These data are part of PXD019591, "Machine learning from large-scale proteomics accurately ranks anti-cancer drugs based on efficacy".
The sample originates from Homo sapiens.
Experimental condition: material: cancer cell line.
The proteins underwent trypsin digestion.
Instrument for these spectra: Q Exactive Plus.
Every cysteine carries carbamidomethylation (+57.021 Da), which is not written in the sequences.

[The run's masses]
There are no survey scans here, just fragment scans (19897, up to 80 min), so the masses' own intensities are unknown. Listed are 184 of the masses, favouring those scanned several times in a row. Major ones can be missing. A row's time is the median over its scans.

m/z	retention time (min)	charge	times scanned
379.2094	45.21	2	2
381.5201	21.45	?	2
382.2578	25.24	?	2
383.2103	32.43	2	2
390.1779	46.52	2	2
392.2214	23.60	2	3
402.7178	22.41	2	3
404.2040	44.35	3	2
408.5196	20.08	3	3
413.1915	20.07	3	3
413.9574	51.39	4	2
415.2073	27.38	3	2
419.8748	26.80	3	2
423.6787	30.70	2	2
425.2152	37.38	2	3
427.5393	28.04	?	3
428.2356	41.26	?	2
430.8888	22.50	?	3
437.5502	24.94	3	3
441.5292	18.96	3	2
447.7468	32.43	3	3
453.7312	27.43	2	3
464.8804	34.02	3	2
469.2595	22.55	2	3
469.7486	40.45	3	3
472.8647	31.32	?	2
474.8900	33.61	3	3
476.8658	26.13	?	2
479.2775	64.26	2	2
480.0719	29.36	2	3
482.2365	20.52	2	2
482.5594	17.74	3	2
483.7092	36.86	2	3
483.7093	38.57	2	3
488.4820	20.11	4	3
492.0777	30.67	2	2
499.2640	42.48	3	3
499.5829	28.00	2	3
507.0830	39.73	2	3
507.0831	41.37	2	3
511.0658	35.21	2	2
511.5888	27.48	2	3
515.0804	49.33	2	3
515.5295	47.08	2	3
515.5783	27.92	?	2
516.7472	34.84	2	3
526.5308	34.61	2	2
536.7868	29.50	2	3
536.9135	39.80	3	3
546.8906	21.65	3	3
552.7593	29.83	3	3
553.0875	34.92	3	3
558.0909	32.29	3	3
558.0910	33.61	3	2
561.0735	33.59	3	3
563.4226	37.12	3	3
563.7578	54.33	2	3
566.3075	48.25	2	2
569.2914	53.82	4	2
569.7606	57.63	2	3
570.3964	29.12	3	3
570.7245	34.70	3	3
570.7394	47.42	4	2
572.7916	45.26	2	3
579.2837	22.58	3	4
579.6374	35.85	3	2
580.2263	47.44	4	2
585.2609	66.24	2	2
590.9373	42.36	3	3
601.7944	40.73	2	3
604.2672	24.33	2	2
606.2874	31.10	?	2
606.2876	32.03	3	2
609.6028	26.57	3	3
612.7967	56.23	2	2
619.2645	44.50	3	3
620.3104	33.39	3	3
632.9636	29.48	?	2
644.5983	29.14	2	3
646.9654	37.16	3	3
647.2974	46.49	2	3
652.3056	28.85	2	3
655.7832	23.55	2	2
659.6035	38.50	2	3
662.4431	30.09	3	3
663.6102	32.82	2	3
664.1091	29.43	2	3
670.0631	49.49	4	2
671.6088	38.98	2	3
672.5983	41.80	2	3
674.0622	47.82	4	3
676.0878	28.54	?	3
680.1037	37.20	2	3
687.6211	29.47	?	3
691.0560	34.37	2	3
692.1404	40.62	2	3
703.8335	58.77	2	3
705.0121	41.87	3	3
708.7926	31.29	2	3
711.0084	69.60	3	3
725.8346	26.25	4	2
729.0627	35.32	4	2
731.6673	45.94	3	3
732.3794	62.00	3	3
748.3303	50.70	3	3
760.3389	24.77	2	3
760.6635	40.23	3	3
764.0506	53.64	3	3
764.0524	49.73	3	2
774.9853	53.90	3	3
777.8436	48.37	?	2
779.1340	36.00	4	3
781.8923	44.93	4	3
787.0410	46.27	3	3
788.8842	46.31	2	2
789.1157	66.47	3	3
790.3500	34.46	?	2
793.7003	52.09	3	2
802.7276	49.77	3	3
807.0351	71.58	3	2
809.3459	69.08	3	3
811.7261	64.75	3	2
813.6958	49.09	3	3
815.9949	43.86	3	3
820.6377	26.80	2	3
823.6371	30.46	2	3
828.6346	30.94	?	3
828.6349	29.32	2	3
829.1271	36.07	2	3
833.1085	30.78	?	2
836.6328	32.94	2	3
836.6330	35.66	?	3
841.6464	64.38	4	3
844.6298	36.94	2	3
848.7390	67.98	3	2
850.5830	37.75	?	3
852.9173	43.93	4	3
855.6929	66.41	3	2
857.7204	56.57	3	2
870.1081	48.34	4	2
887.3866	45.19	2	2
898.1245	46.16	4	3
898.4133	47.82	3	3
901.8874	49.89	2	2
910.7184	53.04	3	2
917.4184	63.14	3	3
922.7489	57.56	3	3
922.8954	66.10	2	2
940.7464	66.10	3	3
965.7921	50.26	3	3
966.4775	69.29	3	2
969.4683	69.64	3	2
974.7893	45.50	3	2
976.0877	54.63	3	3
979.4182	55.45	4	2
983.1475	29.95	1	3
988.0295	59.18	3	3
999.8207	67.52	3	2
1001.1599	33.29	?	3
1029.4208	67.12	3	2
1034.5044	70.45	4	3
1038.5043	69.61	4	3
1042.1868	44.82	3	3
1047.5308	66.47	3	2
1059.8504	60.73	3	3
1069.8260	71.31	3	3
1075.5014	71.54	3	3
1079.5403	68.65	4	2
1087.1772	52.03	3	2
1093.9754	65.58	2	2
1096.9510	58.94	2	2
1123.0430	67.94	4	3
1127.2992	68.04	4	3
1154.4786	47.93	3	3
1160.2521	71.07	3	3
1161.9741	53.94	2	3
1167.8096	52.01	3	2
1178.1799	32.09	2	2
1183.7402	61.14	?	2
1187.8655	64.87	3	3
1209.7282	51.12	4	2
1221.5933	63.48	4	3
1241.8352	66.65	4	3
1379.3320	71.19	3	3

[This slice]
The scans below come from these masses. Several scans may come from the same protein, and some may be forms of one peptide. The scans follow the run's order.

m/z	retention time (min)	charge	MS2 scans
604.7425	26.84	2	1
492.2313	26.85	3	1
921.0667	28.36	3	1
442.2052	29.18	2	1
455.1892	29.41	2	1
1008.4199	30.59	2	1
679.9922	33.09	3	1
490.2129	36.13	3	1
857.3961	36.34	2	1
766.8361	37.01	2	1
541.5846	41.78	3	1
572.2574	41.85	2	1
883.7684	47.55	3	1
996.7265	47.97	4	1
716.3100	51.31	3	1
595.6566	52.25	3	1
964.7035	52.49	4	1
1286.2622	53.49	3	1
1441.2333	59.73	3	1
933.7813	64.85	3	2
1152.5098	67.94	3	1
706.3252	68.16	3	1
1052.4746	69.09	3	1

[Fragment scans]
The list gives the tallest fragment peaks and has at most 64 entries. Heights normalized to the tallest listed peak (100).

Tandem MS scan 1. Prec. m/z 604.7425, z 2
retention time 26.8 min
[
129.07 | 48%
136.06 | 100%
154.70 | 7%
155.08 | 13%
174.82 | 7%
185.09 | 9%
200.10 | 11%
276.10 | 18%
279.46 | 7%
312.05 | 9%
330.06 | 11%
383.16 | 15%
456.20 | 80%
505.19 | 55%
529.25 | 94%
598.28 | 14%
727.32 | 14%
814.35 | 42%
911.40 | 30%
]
Candidates, best first:
#1 GAAPSES[Phospho]PRPC (0.98)
Protein: Bcl-2-like protein 12 (BCL2L12, Q9HB09)
Peak identities: y4 at 529.25; y8-H3PO4^2+ at 456.20; y8^2+ at 505.19; b2 at 129.07; y7-H3PO4 at 814.35; y8-H3PO4 at 911.40; y2 at 276.10; y6-H3PO4 at 727.32; y5-H3PO4 at 598.28; b3 at 200.10; int PS at 185.09

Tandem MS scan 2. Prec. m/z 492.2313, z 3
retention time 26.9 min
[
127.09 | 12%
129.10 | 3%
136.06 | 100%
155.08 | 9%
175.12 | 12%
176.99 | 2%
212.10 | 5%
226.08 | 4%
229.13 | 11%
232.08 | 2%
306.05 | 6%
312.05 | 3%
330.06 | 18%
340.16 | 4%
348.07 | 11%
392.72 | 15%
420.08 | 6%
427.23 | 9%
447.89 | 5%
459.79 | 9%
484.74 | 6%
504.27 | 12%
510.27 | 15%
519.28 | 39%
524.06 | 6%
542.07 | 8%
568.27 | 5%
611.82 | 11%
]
Candidates, best first:
#1 GPGQPSS[Phospho]PQRLDR (0.95)
Protein: CD2 antigen cytoplasmic tail-binding protein 2 (CD2BP2, O95400)
Peak identities: y9-H3PO4^2+ at 519.28; y6^2+ at 392.72; y1 at 175.12; a2 at 127.09; y11-H3PO4^2+ at 611.82; b2 at 155.08; y7-H3PO4^2+ at 427.23; y9^2+ at 568.27; b3 at 212.10; b4 at 340.16

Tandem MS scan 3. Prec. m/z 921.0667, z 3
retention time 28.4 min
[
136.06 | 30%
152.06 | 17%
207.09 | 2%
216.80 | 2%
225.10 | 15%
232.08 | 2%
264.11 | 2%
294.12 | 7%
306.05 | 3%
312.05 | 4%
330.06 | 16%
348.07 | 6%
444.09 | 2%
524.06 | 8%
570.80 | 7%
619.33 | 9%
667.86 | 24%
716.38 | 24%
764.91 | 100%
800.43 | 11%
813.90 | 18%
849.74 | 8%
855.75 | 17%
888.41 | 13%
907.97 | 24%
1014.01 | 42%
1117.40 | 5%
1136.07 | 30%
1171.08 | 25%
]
Candidates, best first:
#1 SHS[Phospho]GTSPDNTAPPPPPPRPQPSHS[Phospho]R (0.20)
#2 SHSGTS[Phospho]PDNTAPPPPPPRPQPSHS[Phospho]R (0.20)
#3 SHS[Phospho]GTSPDNTAPPPPPPRPQPS[Phospho]HSR (0.20)
#4 SHSGTS[Phospho]PDNTAPPPPPPRPQPS[Phospho]HSR (0.20)
Localization is not certain.
Protein: RalBP1-associated Eps domain-containing protein 1 (REPS1, Q96D71), if the peptide is right
Peak identities, assuming the first: y14-H3PO4^2+ at 764.91; y19-H3PO4^2+ at 1014.01; y17-H3PO4^2+ at 907.97; y12-H3PO4^2+ at 667.86; y13-H3PO4^2+ at 716.38; y14^2+ at 813.90; b2 at 225.10; precursor-H3PO4^3+ at 888.41; y15-H3PO4^2+ at 800.43; y11-H3PO4^2+ at 619.33; b3-H3PO4 at 294.12; y10-H3PO4^2+ at 570.80; b11-H2O at 1117.40; b2-H2O at 207.09

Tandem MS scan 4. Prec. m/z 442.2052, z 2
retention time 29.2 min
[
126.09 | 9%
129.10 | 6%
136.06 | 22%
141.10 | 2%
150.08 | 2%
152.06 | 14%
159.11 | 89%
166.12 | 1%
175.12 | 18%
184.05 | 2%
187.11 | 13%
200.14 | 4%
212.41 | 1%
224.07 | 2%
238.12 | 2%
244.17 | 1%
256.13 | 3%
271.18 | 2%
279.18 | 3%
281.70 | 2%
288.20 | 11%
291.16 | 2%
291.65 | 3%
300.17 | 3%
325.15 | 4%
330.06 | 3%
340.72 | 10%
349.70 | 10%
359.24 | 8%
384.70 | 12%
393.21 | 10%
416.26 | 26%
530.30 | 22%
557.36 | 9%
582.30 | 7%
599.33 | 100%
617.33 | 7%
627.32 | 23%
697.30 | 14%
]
Candidates, best first:
#1 SVS[Phospho]NGALR (0.99)
Protein: Tyrosine-protein phosphatase non-receptor type 14 (PTPN14, Q15678)
Peak identities: y6-H3PO4 at 599.33; a2 at 159.11; y4 at 416.26; y5 at 530.30; y1 at 175.12; y6 at 697.30; b2 at 187.11; y2 at 288.20; y7-H3PO4^2+ at 349.70; precursor-H3PO4^2+ at 393.21; y3 at 359.24; b3-H3PO4 at 256.13; y6-H3PO4^2+ at 300.17; y2-NH3 at 271.18

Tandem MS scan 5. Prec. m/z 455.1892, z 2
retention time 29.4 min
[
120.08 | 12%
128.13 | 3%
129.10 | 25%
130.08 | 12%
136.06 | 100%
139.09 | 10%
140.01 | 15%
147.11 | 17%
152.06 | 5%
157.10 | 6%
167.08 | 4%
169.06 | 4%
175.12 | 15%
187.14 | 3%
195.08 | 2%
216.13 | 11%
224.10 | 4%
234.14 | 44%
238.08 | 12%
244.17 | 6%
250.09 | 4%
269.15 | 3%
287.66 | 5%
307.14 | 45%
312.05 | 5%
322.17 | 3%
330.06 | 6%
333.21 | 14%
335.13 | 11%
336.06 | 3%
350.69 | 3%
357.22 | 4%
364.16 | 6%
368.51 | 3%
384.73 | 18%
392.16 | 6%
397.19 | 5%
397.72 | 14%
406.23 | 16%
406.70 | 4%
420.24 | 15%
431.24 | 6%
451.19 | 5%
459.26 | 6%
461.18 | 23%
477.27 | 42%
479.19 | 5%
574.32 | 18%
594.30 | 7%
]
Candidates, best first:
#1 [Gln->pyro-Glu]-QGS[Phospho]PGSVSK (0.99)
Protein: Insulin-like growth factor 2 mRNA-binding protein 3 (IGF2BP3, O00425)
Peak identities: y2 at 234.14; y5 at 477.27; y1-H2O at 129.10; y6 at 574.32; y1 at 147.11; y4 at 420.24; y3 at 333.21; b3-H3PO4 at 238.08; y1-NH3 at 130.08; y2-H2O at 216.13; b4-H3PO4 at 335.13; y5-H2O at 459.26; b5-H3PO4 at 392.16; y6^2+ at 287.66; b6-H3PO4 at 479.19; b2 at 169.06; b3 at 336.06; y8-H3PO4^2+ at 350.69; y7-H3PO4^2+ at 322.17

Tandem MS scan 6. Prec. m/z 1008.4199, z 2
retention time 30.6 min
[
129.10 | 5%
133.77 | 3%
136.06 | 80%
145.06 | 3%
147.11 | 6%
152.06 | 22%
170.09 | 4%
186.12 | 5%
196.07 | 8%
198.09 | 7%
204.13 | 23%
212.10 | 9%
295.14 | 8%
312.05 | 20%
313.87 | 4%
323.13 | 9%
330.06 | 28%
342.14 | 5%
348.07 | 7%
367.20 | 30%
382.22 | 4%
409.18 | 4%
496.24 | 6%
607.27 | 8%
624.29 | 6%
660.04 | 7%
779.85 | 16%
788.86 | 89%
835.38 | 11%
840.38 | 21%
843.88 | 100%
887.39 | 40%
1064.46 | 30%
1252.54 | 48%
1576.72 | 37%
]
Candidates, best first:
#1 GSS[Phospho]QPNLSTSHSEQEYGK (0.70)
#2 GS[Phospho]SQPNLSTSHSEQEYGK (0.30)
Localization is not certain.
Protein: Epsin-2 (EPN2, O95208)
Peak identities, assuming the first: y15-H2O^2+ at 843.88; y14^2+ at 788.86; y11 at 1252.54; y16-H3PO4^2+ at 887.39; y14 at 1576.72; y3 at 367.20; y9 at 1064.46; y2 at 204.13; y7 at 840.38; y14-H2O^2+ at 779.85; int PN at 212.10; y5-NH3 at 607.27; y5 at 624.29; y1 at 147.11; y4 at 496.24; y2-H2O at 186.12; b4-H3PO4 at 342.14; y1-H2O at 129.10; b2 at 145.06

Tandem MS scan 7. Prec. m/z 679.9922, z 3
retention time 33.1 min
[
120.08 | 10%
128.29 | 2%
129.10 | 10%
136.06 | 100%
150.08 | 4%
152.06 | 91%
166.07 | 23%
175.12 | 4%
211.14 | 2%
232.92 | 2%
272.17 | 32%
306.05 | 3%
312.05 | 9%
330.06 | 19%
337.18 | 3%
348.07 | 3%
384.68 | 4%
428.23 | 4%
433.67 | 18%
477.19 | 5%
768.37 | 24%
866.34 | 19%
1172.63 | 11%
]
Candidates, best first:
#1 KPEKPLFSSASPQDSS[Phospho]PR (0.75)
#2 KPEKPLFSSASPQDS[Phospho]SPR (0.15)
Localization is not certain.
Protein: Nuclear factor 1 B-type (NFIB, O00712)
Peak identities, assuming the first: y2 at 272.17; y7-H3PO4 at 768.37; y7 at 866.34; y7^2+ at 433.67; b11 at 1172.63; F immonium at 120.08; y8^2+ at 477.19; y4-H3PO4 at 428.23; y7-H3PO4^2+ at 384.68; y1 at 175.12; b3-H2O at 337.18

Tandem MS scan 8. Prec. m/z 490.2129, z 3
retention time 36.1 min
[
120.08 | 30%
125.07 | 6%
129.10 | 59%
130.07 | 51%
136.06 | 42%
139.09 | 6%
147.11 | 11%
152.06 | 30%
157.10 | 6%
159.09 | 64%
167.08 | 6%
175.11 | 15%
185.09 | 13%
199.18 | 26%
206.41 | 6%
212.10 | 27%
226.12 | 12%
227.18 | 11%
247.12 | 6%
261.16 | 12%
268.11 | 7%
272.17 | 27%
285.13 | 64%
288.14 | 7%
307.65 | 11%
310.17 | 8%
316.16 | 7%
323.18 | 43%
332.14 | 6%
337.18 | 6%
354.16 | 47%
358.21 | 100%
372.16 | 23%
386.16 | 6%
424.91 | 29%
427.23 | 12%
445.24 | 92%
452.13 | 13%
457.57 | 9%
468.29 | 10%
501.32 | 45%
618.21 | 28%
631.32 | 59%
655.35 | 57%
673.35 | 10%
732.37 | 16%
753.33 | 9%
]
Candidates, best first:
#1 FHS[Phospho]PSTTWSPNK (0.85)
#2 FHSPS[Phospho]TTWSPNK (0.10)
Localization is not certain.
Protein: Protein SCAF11 (SCAF11, Q99590)
Peak identities, assuming the first: y3 at 358.21; y4 at 445.24; W immonium at 159.09; b2 at 285.13; y1-H2O at 129.10; y5 at 631.32; b3-H3PO4 at 354.16; F immonium at 120.08; b5-H2O at 618.21; int PN at 212.10; y6 at 732.37; b3 at 452.13; int PS at 185.09; y2 at 261.16; y4-H2O at 427.23; y5-NH3^2+ at 307.65; y1 at 147.11; y5^2+ at 316.16; int TW at 288.14; int PS-H2O at 167.08; int PS-CO at 157.10

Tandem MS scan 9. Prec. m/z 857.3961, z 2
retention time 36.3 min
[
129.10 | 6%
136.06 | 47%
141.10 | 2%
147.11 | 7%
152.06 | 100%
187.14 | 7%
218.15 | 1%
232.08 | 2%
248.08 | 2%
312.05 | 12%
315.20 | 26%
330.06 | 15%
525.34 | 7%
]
Candidates, best first:
#1 TLNAET[Phospho]PKSS[Phospho]PLPAK (0.40)
#2 TLNAETPKS[Phospho]S[Phospho]PLPAK (0.15)
#3 T[Phospho]LNAETPKSS[Phospho]PLPAK (0.15)
#4 TLNAET[Phospho]PKS[Phospho]SPLPAK (0.10)
Localization is not certain.
Protein: 7SK snRNA methylphosphate capping enzyme (MEPCE, Q7L2J0), if the peptide is right
Peak identities, assuming the first: y3 at 315.20; y1 at 147.11; a2 at 187.14; y5 at 525.34; y1-H2O at 129.10; y2 at 218.15

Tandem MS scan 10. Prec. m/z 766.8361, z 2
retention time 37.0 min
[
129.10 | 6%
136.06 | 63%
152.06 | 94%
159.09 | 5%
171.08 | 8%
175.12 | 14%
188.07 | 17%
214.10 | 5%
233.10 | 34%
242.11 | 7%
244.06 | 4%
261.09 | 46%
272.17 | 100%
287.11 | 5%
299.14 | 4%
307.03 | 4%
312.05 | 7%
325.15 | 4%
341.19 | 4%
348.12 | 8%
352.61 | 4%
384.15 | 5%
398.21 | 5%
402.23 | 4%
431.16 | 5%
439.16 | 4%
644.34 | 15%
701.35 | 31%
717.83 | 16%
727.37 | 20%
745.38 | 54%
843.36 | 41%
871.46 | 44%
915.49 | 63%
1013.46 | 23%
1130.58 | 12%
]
Candidates, best first:
#1 MESTAGITTTTS[Phospho]PR (0.95)
Protein: RB1-inducible coiled-coil protein 1 (RB1CC1, Q8TDY2)
Peak identities: y2 at 272.17; y9-H3PO4 at 915.49; y7-H3PO4 at 745.38; b2 at 261.09; y7 at 843.36; a2 at 233.10; y9 at 1013.46; y6-H3PO4 at 644.34; y1 at 175.12; b3 at 348.12; b4-H2O at 431.16; y3 at 439.16; y3-H3PO4 at 341.19

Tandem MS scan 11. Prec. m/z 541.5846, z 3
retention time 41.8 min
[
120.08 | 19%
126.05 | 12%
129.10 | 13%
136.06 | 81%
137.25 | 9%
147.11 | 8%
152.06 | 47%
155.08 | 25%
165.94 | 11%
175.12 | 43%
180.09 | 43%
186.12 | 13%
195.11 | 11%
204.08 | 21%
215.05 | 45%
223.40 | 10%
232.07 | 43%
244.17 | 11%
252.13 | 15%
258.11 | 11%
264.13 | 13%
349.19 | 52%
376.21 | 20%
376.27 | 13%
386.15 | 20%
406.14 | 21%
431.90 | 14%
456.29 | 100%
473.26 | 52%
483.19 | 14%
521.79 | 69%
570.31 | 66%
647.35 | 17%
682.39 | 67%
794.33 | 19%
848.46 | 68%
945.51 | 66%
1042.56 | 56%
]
Candidates, best first:
#1 ACPGPPPPS[Phospho]PEPLAR (0.99)
Protein: Bcl-2-like protein 12 (BCL2L12, Q9HB09)
Peak identities: y4 at 456.29; y10-H3PO4^2+ at 521.79; y8-H3PO4 at 848.46; y6 at 682.39; y11-H3PO4^2+ at 570.31; y9-H3PO4 at 945.51; y10-H3PO4 at 1042.56; y9-H3PO4^2+ at 473.26; int PGPP at 349.19; y1 at 175.12; b2 at 232.07; int PG at 155.08; a2 at 204.08; b4 at 386.15; y7-H3PO4^2+ at 376.21; y13-H3PO4^2+ at 647.35; int PGP at 252.13; int PP at 195.11

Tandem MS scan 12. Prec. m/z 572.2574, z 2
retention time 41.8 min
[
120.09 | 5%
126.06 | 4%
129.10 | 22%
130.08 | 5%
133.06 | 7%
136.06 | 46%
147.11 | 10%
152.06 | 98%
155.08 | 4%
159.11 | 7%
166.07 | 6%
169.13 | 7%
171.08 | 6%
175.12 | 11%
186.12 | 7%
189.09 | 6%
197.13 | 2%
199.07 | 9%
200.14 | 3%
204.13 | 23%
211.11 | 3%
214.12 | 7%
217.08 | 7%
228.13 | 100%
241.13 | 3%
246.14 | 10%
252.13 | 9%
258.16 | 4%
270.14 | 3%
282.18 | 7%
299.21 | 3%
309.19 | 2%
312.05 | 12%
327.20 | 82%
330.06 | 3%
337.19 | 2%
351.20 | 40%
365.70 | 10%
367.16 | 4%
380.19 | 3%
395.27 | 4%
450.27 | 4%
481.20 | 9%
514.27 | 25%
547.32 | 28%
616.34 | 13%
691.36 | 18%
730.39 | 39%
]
Candidates, best first:
#1 ESVNS[Phospho]PVFGK (0.99)
Protein: Ankyrin repeat domain-containing protein 26 (ANKRD26, Q9UPS8)
Peak identities: y3 at 351.20; y7-H3PO4 at 730.39; y5 at 547.32; y2 at 204.13; y1-H2O at 129.10; y6-H3PO4 at 616.34; y7-H3PO4^2+ at 365.70; y1 at 147.11; b2-H2O at 199.07; y2-H2O at 186.12; b2 at 217.08; a2 at 189.09; y1-NH3 at 130.08; y4 at 450.27

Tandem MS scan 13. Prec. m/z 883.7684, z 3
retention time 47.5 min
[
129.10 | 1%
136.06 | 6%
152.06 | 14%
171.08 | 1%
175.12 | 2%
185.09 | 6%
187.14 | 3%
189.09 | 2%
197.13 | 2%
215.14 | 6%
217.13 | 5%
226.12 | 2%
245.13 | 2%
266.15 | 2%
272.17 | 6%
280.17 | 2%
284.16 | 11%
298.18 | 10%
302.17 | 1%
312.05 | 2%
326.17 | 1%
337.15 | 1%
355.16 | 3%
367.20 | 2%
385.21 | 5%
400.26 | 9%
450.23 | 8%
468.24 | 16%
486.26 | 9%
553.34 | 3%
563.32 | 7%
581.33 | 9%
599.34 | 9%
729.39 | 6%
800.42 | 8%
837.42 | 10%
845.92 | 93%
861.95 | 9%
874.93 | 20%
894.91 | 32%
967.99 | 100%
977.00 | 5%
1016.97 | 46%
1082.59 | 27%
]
Candidates, best first:
#1 STLTTLPFPGAEANS[Phospho]PGKAEAEKPR (0.90)
Protein: Macrophage immunometabolism regulator (MACIR, Q96GV9)
Peak identities: y19-H3PO4^2+ at 967.99; y17-H3PO4^2+ at 845.92; y19^2+ at 1016.97; y17^2+ at 894.91; y10 at 1082.59; b3-H2O at 284.16; b6-H2O at 599.34; y3 at 400.26; b5-H2O at 486.26; y7 at 800.42; int TL at 215.14; y6 at 729.39; y2 at 272.17; b4-H2O at 385.21; int PF-CO at 217.13; int PGAE at 355.16; int TL-CO at 187.14; int TL-H2O at 197.13; int PGA at 226.12; b2 at 189.09; y1 at 175.12; int PF at 245.13; b2-H2O at 171.08; b3 at 302.17

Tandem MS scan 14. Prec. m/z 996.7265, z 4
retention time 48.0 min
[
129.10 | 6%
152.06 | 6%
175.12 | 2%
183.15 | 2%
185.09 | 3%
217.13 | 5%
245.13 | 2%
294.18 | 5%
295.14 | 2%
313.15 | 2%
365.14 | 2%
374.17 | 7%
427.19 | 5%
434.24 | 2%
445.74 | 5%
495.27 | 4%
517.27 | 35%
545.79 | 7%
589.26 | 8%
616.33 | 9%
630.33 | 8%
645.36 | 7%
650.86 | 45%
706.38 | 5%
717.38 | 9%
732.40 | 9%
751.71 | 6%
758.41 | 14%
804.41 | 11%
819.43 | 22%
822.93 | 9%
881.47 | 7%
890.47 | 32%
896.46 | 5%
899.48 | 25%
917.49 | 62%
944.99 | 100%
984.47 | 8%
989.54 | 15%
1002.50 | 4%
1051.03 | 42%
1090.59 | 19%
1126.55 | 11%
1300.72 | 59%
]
Candidates, best first:
#1 KTAESVTSLPSQNNGTTS[Phospho]PDPFESQPLTVASSKPSSAR (0.60)
#2 KTAESVTSLPS[Phospho]QNNGTTSPDPFESQPLTVASSKPSSAR (0.15)
#3 KTAESVTSLPSQNNGT[Phospho]TSPDPFESQPLTVASSKPSSAR (0.15)
#4 KTAESVTSLPSQNNGTT[Phospho]SPDPFESQPLTVASSKPSSAR (0.10)
Localization is not certain.
Protein: Epsin-2 (EPN2, O95208)
Peak identities, assuming the first: y18^2+ at 944.99; b9 at 917.49; y13 at 1300.72; y13^2+ at 650.86; y20^2+ at 1051.03; y9 at 890.47; b9-H2O at 899.48; y8 at 819.43; y11 at 1090.59; y10 at 989.54; y15^2+ at 758.41; b8 at 804.41; b6 at 616.33; y7 at 732.40; b7 at 717.38; y16^2+ at 822.93; int PFESQ at 589.26; y18^3+ at 630.33; y6 at 645.36; y11^2+ at 545.79; int PFE at 374.17; y9^2+ at 445.74; int PSQN at 427.19; y14-NH3^2+ at 706.38; y17^2+ at 896.46; int PF-CO at 217.13; y10^2+ at 495.27; y19^2+ at 1002.50; int PS at 185.09; int PSQ-H2O at 295.14; int PSQ at 313.15; y1 at 175.12; y13^3+ at 434.24; int PF at 245.13

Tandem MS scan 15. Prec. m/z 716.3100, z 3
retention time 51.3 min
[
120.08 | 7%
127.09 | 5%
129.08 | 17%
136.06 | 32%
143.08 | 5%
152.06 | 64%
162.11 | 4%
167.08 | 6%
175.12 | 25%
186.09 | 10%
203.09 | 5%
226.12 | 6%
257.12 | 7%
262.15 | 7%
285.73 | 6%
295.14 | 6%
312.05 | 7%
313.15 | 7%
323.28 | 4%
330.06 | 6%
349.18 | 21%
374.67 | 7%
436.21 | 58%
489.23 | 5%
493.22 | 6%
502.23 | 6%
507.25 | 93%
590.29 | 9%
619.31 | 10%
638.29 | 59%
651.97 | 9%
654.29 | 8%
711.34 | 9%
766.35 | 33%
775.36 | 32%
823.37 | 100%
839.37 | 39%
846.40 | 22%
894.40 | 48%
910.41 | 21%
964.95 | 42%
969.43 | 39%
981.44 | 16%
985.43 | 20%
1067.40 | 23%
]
Candidates, best first:
#1 AM[Oxidation]T[Phospho]LSPQEEVAAGQMASSSR (0.80)
#2 AMTLS[Phospho]PQEEVAAGQM[Oxidation]ASSSR (0.15)
Localization is not certain.
Protein: Transforming acidic coiled-coil-containing protein 3 (TACC3, Q9Y6A5)
Peak identities, assuming the first: y8 at 823.37; y5 at 507.25; y6 at 638.29; y4 at 436.21; y9 at 894.40; y7 at 766.35; y1 at 175.12; y3 at 349.18; b9-H3PO4 at 985.43; int GQ at 186.09; y2 at 262.15; y7-H2O^2+ at 374.67; int SPQ at 313.15; int AGQ at 257.12; int PQ at 226.12; int SPQ-H2O at 295.14; b5-H3PO4 at 502.23; int AA at 143.08; int MA at 203.09

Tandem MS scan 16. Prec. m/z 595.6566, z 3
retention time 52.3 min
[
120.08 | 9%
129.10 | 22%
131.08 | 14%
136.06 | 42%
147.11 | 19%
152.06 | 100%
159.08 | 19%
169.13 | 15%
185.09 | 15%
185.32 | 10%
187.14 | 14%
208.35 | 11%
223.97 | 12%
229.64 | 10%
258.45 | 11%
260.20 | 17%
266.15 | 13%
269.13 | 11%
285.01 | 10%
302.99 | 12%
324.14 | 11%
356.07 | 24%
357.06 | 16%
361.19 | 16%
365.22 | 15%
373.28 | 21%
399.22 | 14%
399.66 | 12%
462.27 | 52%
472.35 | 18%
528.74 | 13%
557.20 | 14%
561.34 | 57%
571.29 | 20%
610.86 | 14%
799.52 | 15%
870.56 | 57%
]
Candidates, best first:
#1 GTM[Oxidation]TTGHNVADLVVILK (0.99)
Protein: Interleukin enhancer-binding factor 2 (ILF2, Q12905)
Peak identities: y8 at 870.56; y1-H2O at 129.10; y3 at 373.28; y1 at 147.11; b2 at 159.08; y4 at 472.35; y2 at 260.20; y7 at 799.52; a2 at 131.08; y11^2+ at 610.86; int VADL at 399.22; y3^2+ at 187.14; b8-H2O^2+ at 399.66

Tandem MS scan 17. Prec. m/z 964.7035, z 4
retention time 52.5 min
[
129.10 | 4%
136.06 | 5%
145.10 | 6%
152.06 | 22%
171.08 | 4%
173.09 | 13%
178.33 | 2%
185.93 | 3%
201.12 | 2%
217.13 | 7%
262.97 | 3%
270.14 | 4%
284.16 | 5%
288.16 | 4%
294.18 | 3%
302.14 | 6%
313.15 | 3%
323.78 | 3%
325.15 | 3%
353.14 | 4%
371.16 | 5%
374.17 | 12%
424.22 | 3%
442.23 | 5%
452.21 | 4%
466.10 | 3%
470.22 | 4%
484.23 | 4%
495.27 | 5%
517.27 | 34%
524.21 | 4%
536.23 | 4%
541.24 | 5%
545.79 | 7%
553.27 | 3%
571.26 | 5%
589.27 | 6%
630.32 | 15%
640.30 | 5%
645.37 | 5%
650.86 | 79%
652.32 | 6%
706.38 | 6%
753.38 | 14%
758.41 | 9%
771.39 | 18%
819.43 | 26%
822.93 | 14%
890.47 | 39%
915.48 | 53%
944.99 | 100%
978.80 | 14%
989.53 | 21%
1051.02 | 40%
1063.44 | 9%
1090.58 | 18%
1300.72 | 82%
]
Candidates, best first:
#1 TAESVTS[Phospho]LPSQNNGTTSPDPFESQPLTVASSKPSSAR (0.25)
#2 TAESVTSLPSQNNGTTS[Phospho]PDPFESQPLTVASSKPSSAR (0.20)
#3 TAES[Phospho]VTSLPSQNNGTTSPDPFESQPLTVASSKPSSAR (0.20)
#4 TAESVT[Phospho]SLPSQNNGTTSPDPFESQPLTVASSKPSSAR (0.10)
Localization is not certain.
Protein: Epsin-2 (EPN2, O95208), if the peptide is right
Peak identities, assuming the first: y18^2+ at 944.99; y13 at 1300.72; y13^2+ at 650.86; y20^2+ at 1051.02; y9 at 890.47; y5 at 517.27; y8 at 819.43; y10 at 989.53; y11 at 1090.58; b8-H3PO4 at 771.39; y18^3+ at 630.32; y16^2+ at 822.93; b2 at 173.09; int PFE at 374.17; y15^2+ at 758.41; y11^2+ at 545.79; b3 at 302.14; a2 at 145.10; y14-NH3^2+ at 706.38; int PSQNN at 541.24; y6 at 645.37; y10^2+ at 495.27; b4-H2O at 371.16; int SVT at 288.16; int SVT-H2O at 270.14; b5-H2O at 470.22; int VT at 201.12

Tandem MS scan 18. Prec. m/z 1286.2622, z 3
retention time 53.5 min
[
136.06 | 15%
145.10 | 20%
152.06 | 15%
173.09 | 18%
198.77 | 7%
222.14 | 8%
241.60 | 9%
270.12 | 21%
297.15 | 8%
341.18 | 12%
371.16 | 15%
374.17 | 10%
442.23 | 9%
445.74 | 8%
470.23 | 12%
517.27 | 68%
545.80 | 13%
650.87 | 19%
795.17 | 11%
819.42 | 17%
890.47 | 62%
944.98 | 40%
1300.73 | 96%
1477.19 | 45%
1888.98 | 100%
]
Candidates, best first:
#1 TAES[Phospho]VTSLPSQNN[Deamidated]GTTSPDPFESQPLTVASSKPSSAR (0.65)
#2 TAES[Phospho]VTSLPSQN[Deamidated]NGTTSPDPFESQPLTVASSKPSSAR (0.15)
Protein: Epsin-2 (EPN2, O95208), if the peptide is right
Peak identities, assuming the first: y18 at 1888.98; y13 at 1300.73; y5 at 517.27; y9 at 890.47; y18^2+ at 944.98; a2 at 145.10; y13^2+ at 650.87; b2 at 173.09; y8 at 819.42; b4-H3PO4 at 371.16; y11^2+ at 545.80; b5-H3PO4 at 470.23; int PFE at 374.17; y9^2+ at 445.74

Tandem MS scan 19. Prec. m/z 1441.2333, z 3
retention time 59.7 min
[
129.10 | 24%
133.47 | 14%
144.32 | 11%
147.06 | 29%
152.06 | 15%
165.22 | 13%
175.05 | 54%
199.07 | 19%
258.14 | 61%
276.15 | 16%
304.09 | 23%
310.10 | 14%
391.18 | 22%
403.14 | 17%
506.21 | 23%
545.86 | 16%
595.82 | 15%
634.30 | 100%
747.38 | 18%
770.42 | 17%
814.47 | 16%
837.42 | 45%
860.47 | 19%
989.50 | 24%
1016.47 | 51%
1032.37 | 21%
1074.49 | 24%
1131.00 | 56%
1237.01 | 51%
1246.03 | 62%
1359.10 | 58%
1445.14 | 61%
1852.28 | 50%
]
Candidates, best first:
#1 MESEGGADDS[Phospho]VEEGDLLCDDDNEDQGDNQLELIKDDEK (0.35)
#2 MES[Phospho]EGGADDSVEEGDLLCDDDNEDQGDNQLELIKDDEK (0.25)
Localization is not certain.
Protein: Heterogeneous nuclear ribonucleoprotein C-like 3 (HNRNPCL3, B7ZW38), if the peptide is right
Peak identities, assuming the first: y5 at 634.30; y2-H2O at 258.14; y8 at 989.50; y1-H2O at 129.10; y4 at 506.21; y3 at 391.18; y7 at 860.47; y6 at 747.38; int ESEG at 403.14; y2 at 276.15

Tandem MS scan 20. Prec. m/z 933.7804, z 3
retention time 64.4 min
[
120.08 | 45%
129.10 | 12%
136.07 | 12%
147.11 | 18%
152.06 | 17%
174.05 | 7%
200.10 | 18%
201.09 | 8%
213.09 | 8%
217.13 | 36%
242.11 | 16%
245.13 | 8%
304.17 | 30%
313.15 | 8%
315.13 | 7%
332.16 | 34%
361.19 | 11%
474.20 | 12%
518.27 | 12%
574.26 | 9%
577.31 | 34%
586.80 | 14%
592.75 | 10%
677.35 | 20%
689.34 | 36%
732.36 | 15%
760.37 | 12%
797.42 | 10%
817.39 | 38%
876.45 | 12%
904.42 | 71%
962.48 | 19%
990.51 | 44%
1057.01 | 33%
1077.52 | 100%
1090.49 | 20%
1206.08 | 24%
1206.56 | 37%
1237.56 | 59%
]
Candidates, best first: not identified

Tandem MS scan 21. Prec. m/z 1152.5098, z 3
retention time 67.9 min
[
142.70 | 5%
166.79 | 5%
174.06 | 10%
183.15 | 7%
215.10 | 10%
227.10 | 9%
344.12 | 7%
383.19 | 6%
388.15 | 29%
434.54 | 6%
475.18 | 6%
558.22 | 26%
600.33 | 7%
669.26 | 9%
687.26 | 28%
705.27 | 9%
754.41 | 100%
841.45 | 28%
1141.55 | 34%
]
Candidates, best first:
#1 [Acetyl]-MVDSTEYEVASQPEVETS[Phospho]PLGDGASPGPEQVK (0.65)
#2 [Acetyl]-MVDSTEYEVASQPEVET[Phospho]SPLGDGASPGPEQVK (0.10)
#3 [Acetyl]-MVDSTEYEVAS[Phospho]QPEVETSPLGDGASPGPEQVK (0.10)
Localization is not certain.
Protein: Y+L amino acid transporter 1 (SLC7A7, Q9UM01)
Peak identities, assuming the first: y7 at 754.41; y12 at 1141.55; b3 at 388.15; y8 at 841.45; b6-H2O at 687.26; b5-H2O at 558.22; b1 at 174.06; int VD at 215.10; b6 at 705.27; int PE at 227.10; int PLGD at 383.19

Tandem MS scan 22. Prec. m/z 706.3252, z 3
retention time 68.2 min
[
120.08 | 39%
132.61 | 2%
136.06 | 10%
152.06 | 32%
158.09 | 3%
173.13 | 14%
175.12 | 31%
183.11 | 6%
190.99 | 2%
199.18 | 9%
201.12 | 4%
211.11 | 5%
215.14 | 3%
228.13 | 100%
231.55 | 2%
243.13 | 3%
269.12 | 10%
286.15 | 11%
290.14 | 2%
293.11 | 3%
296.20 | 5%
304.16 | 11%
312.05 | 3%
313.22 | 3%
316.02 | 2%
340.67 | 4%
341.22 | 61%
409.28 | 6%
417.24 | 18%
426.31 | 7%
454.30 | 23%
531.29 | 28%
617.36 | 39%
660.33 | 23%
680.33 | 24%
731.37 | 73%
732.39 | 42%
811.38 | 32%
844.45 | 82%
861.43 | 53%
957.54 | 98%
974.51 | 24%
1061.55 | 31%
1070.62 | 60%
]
Candidates, best first:
#1 ERPVS[Phospho]EMFSLEDSIIER (0.99)
Protein: Tyrosine-protein phosphatase non-receptor type 14 (PTPN14, Q15678)
Peak identities: y7 at 861.43; y6 at 732.39; y5 at 617.36; F immonium at 120.08; b7-H3PO4 at 811.38; y9 at 1061.55; y1 at 175.12; b6-H3PO4 at 680.33; y8 at 974.51; y3 at 417.24; b2 at 286.15; y2 at 304.16; b2-NH3 at 269.12; b6-H3PO4^2+ at 340.67; y1-NH3 at 158.09

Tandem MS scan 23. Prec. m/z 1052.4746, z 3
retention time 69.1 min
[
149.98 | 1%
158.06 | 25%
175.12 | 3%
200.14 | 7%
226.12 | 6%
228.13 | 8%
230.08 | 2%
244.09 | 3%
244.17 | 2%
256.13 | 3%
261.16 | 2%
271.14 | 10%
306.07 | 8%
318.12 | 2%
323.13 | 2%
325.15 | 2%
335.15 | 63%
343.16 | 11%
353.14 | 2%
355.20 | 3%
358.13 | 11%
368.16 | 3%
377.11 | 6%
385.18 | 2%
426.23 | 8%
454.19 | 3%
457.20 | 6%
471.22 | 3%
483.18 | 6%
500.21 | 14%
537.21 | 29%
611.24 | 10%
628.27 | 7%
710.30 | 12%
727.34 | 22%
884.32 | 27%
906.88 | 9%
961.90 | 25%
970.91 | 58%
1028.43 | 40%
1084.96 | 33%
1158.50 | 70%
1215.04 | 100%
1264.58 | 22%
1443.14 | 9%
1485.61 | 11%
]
Candidates, best first:
#1 [Carbamyl]-NLNDQVLFIDQGNRPLFEDMTDSDCR (0.80)
Protein: Interleukin-18 (IL18, Q14116), if the peptide is right
Peak identities: y20^2+ at 1215.04; y19^2+ at 1158.50; y2 at 335.15; y16^2+ at 970.91; y17^2+ at 1028.43; y18^2+ at 1084.96; y4 at 537.21; y7 at 884.32; b1 at 158.06; y16-H2O^2+ at 961.90; b6 at 727.34; y21^2+ at 1264.58; b4 at 500.21; b6-NH3 at 710.30; int LND at 343.16; y12 at 1485.61; int NDQ at 358.13; b2 at 271.14; b5-NH3 at 611.24; y15^2+ at 906.88; y24^2+ at 1443.14; int LN at 228.13; b5 at 628.27; int LN-CO at 200.14; int NDQV at 457.20; b4-NH3 at 483.18; int LNDQ at 471.22; b3-NH3 at 368.16; y1 at 175.12; int DQ at 244.09; b3 at 385.18; int ND at 230.08; int LF at 261.16; y2-NH3 at 318.12

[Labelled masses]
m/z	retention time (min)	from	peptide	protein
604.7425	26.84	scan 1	GAAPSES[Phospho]PRPC	BCL2L12
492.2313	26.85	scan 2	GPGQPSS[Phospho]PQRLDR	CD2BP2
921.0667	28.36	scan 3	SHS[Phospho]GTSPDNTAPPPPPPRPQPSHS[Phospho]R (only a guess)	REPS1, if the peptide is right
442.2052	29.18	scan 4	SVS[Phospho]NGALR	PTPN14
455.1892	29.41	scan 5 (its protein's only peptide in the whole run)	[Gln->pyro-Glu]-QGS[Phospho]PGSVSK	IGF2BP3 (rests on one peptide)
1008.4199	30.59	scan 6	GSS[Phospho]QPNLSTSHSEQEYGK (site uncertain)	EPN2
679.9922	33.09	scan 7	KPEKPLFSSASPQDSS[Phospho]PR (site uncertain)	NFIB
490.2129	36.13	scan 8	FHS[Phospho]PSTTWSPNK (site uncertain)	SCAF11
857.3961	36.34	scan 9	TLNAET[Phospho]PKSS[Phospho]PLPAK (only a guess)	MEPCE, if the peptide is right
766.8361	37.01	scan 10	MESTAGITTTTS[Phospho]PR	RB1CC1
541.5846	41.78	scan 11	ACPGPPPPS[Phospho]PEPLAR	BCL2L12
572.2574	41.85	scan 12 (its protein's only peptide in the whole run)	ESVNS[Phospho]PVFGK	ANKRD26 (rests on one peptide)
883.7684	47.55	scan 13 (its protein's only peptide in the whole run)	STLTTLPFPGAEANS[Phospho]PGKAEAEKPR	MACIR (rests on one peptide)
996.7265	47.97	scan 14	KTAESVTSLPSQNNGTTS[Phospho]PDPFESQPLTVASSKPSSAR (site uncertain)	EPN2
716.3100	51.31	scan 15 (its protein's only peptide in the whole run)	AM[Oxidation]T[Phospho]LSPQEEVAAGQMASSSR (site uncertain)	TACC3 (rests on one peptide)
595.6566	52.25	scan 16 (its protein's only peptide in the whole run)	GTM[Oxidation]TTGHNVADLVVILK	ILF2 (rests on one peptide)
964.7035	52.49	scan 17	TAESVTS[Phospho]LPSQNNGTTSPDPFESQPLTVASSKPSSAR (only a guess)	EPN2, if the peptide is right
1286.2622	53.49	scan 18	TAES[Phospho]VTSLPSQNN[Deamidated]GTTSPDPFESQPLTVASSKPSSAR (uncertain)	EPN2, if the peptide is right
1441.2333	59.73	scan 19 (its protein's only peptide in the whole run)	MESEGGADDS[Phospho]VEEGDLLCDDDNEDQGDNQLELIKDDEK (only a guess)	HNRNPCL3, if the peptide is right (rests on one peptide)
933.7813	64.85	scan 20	unknown	-
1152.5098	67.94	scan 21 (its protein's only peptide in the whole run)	[Acetyl]-MVDSTEYEVASQPEVETS[Phospho]PLGDGASPGPEQVK (site uncertain)	SLC7A7 (rests on one peptide)
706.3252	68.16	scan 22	ERPVS[Phospho]EMFSLEDSIIER	PTPN14
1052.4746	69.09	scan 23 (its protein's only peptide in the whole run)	[Carbamyl]-NLNDQVLFIDQGNRPLFEDMTDSDCR (uncertain)	IL18, if the peptide is right (rests on one peptide)

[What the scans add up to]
- Scans 1 and 11: 2 peptides of Bcl-2-like protein 12 (BCL2L12, Q9HB09). These scans cover residues 61-71 and 181-195 of its 250 residues.
- Scans 4 and 22: 2 peptides of Tyrosine-protein phosphatase non-receptor type 14 (PTPN14, Q15678). These scans cover residues 758-765 and 827-843 of its 1187 residues.
- Scans 6 and 14: 2 peptides of Epsin-2 (EPN2, O95208). These scans cover residues 171-188 and 469-506 of its 641 residues. Scans 17 and 18 may belong here too.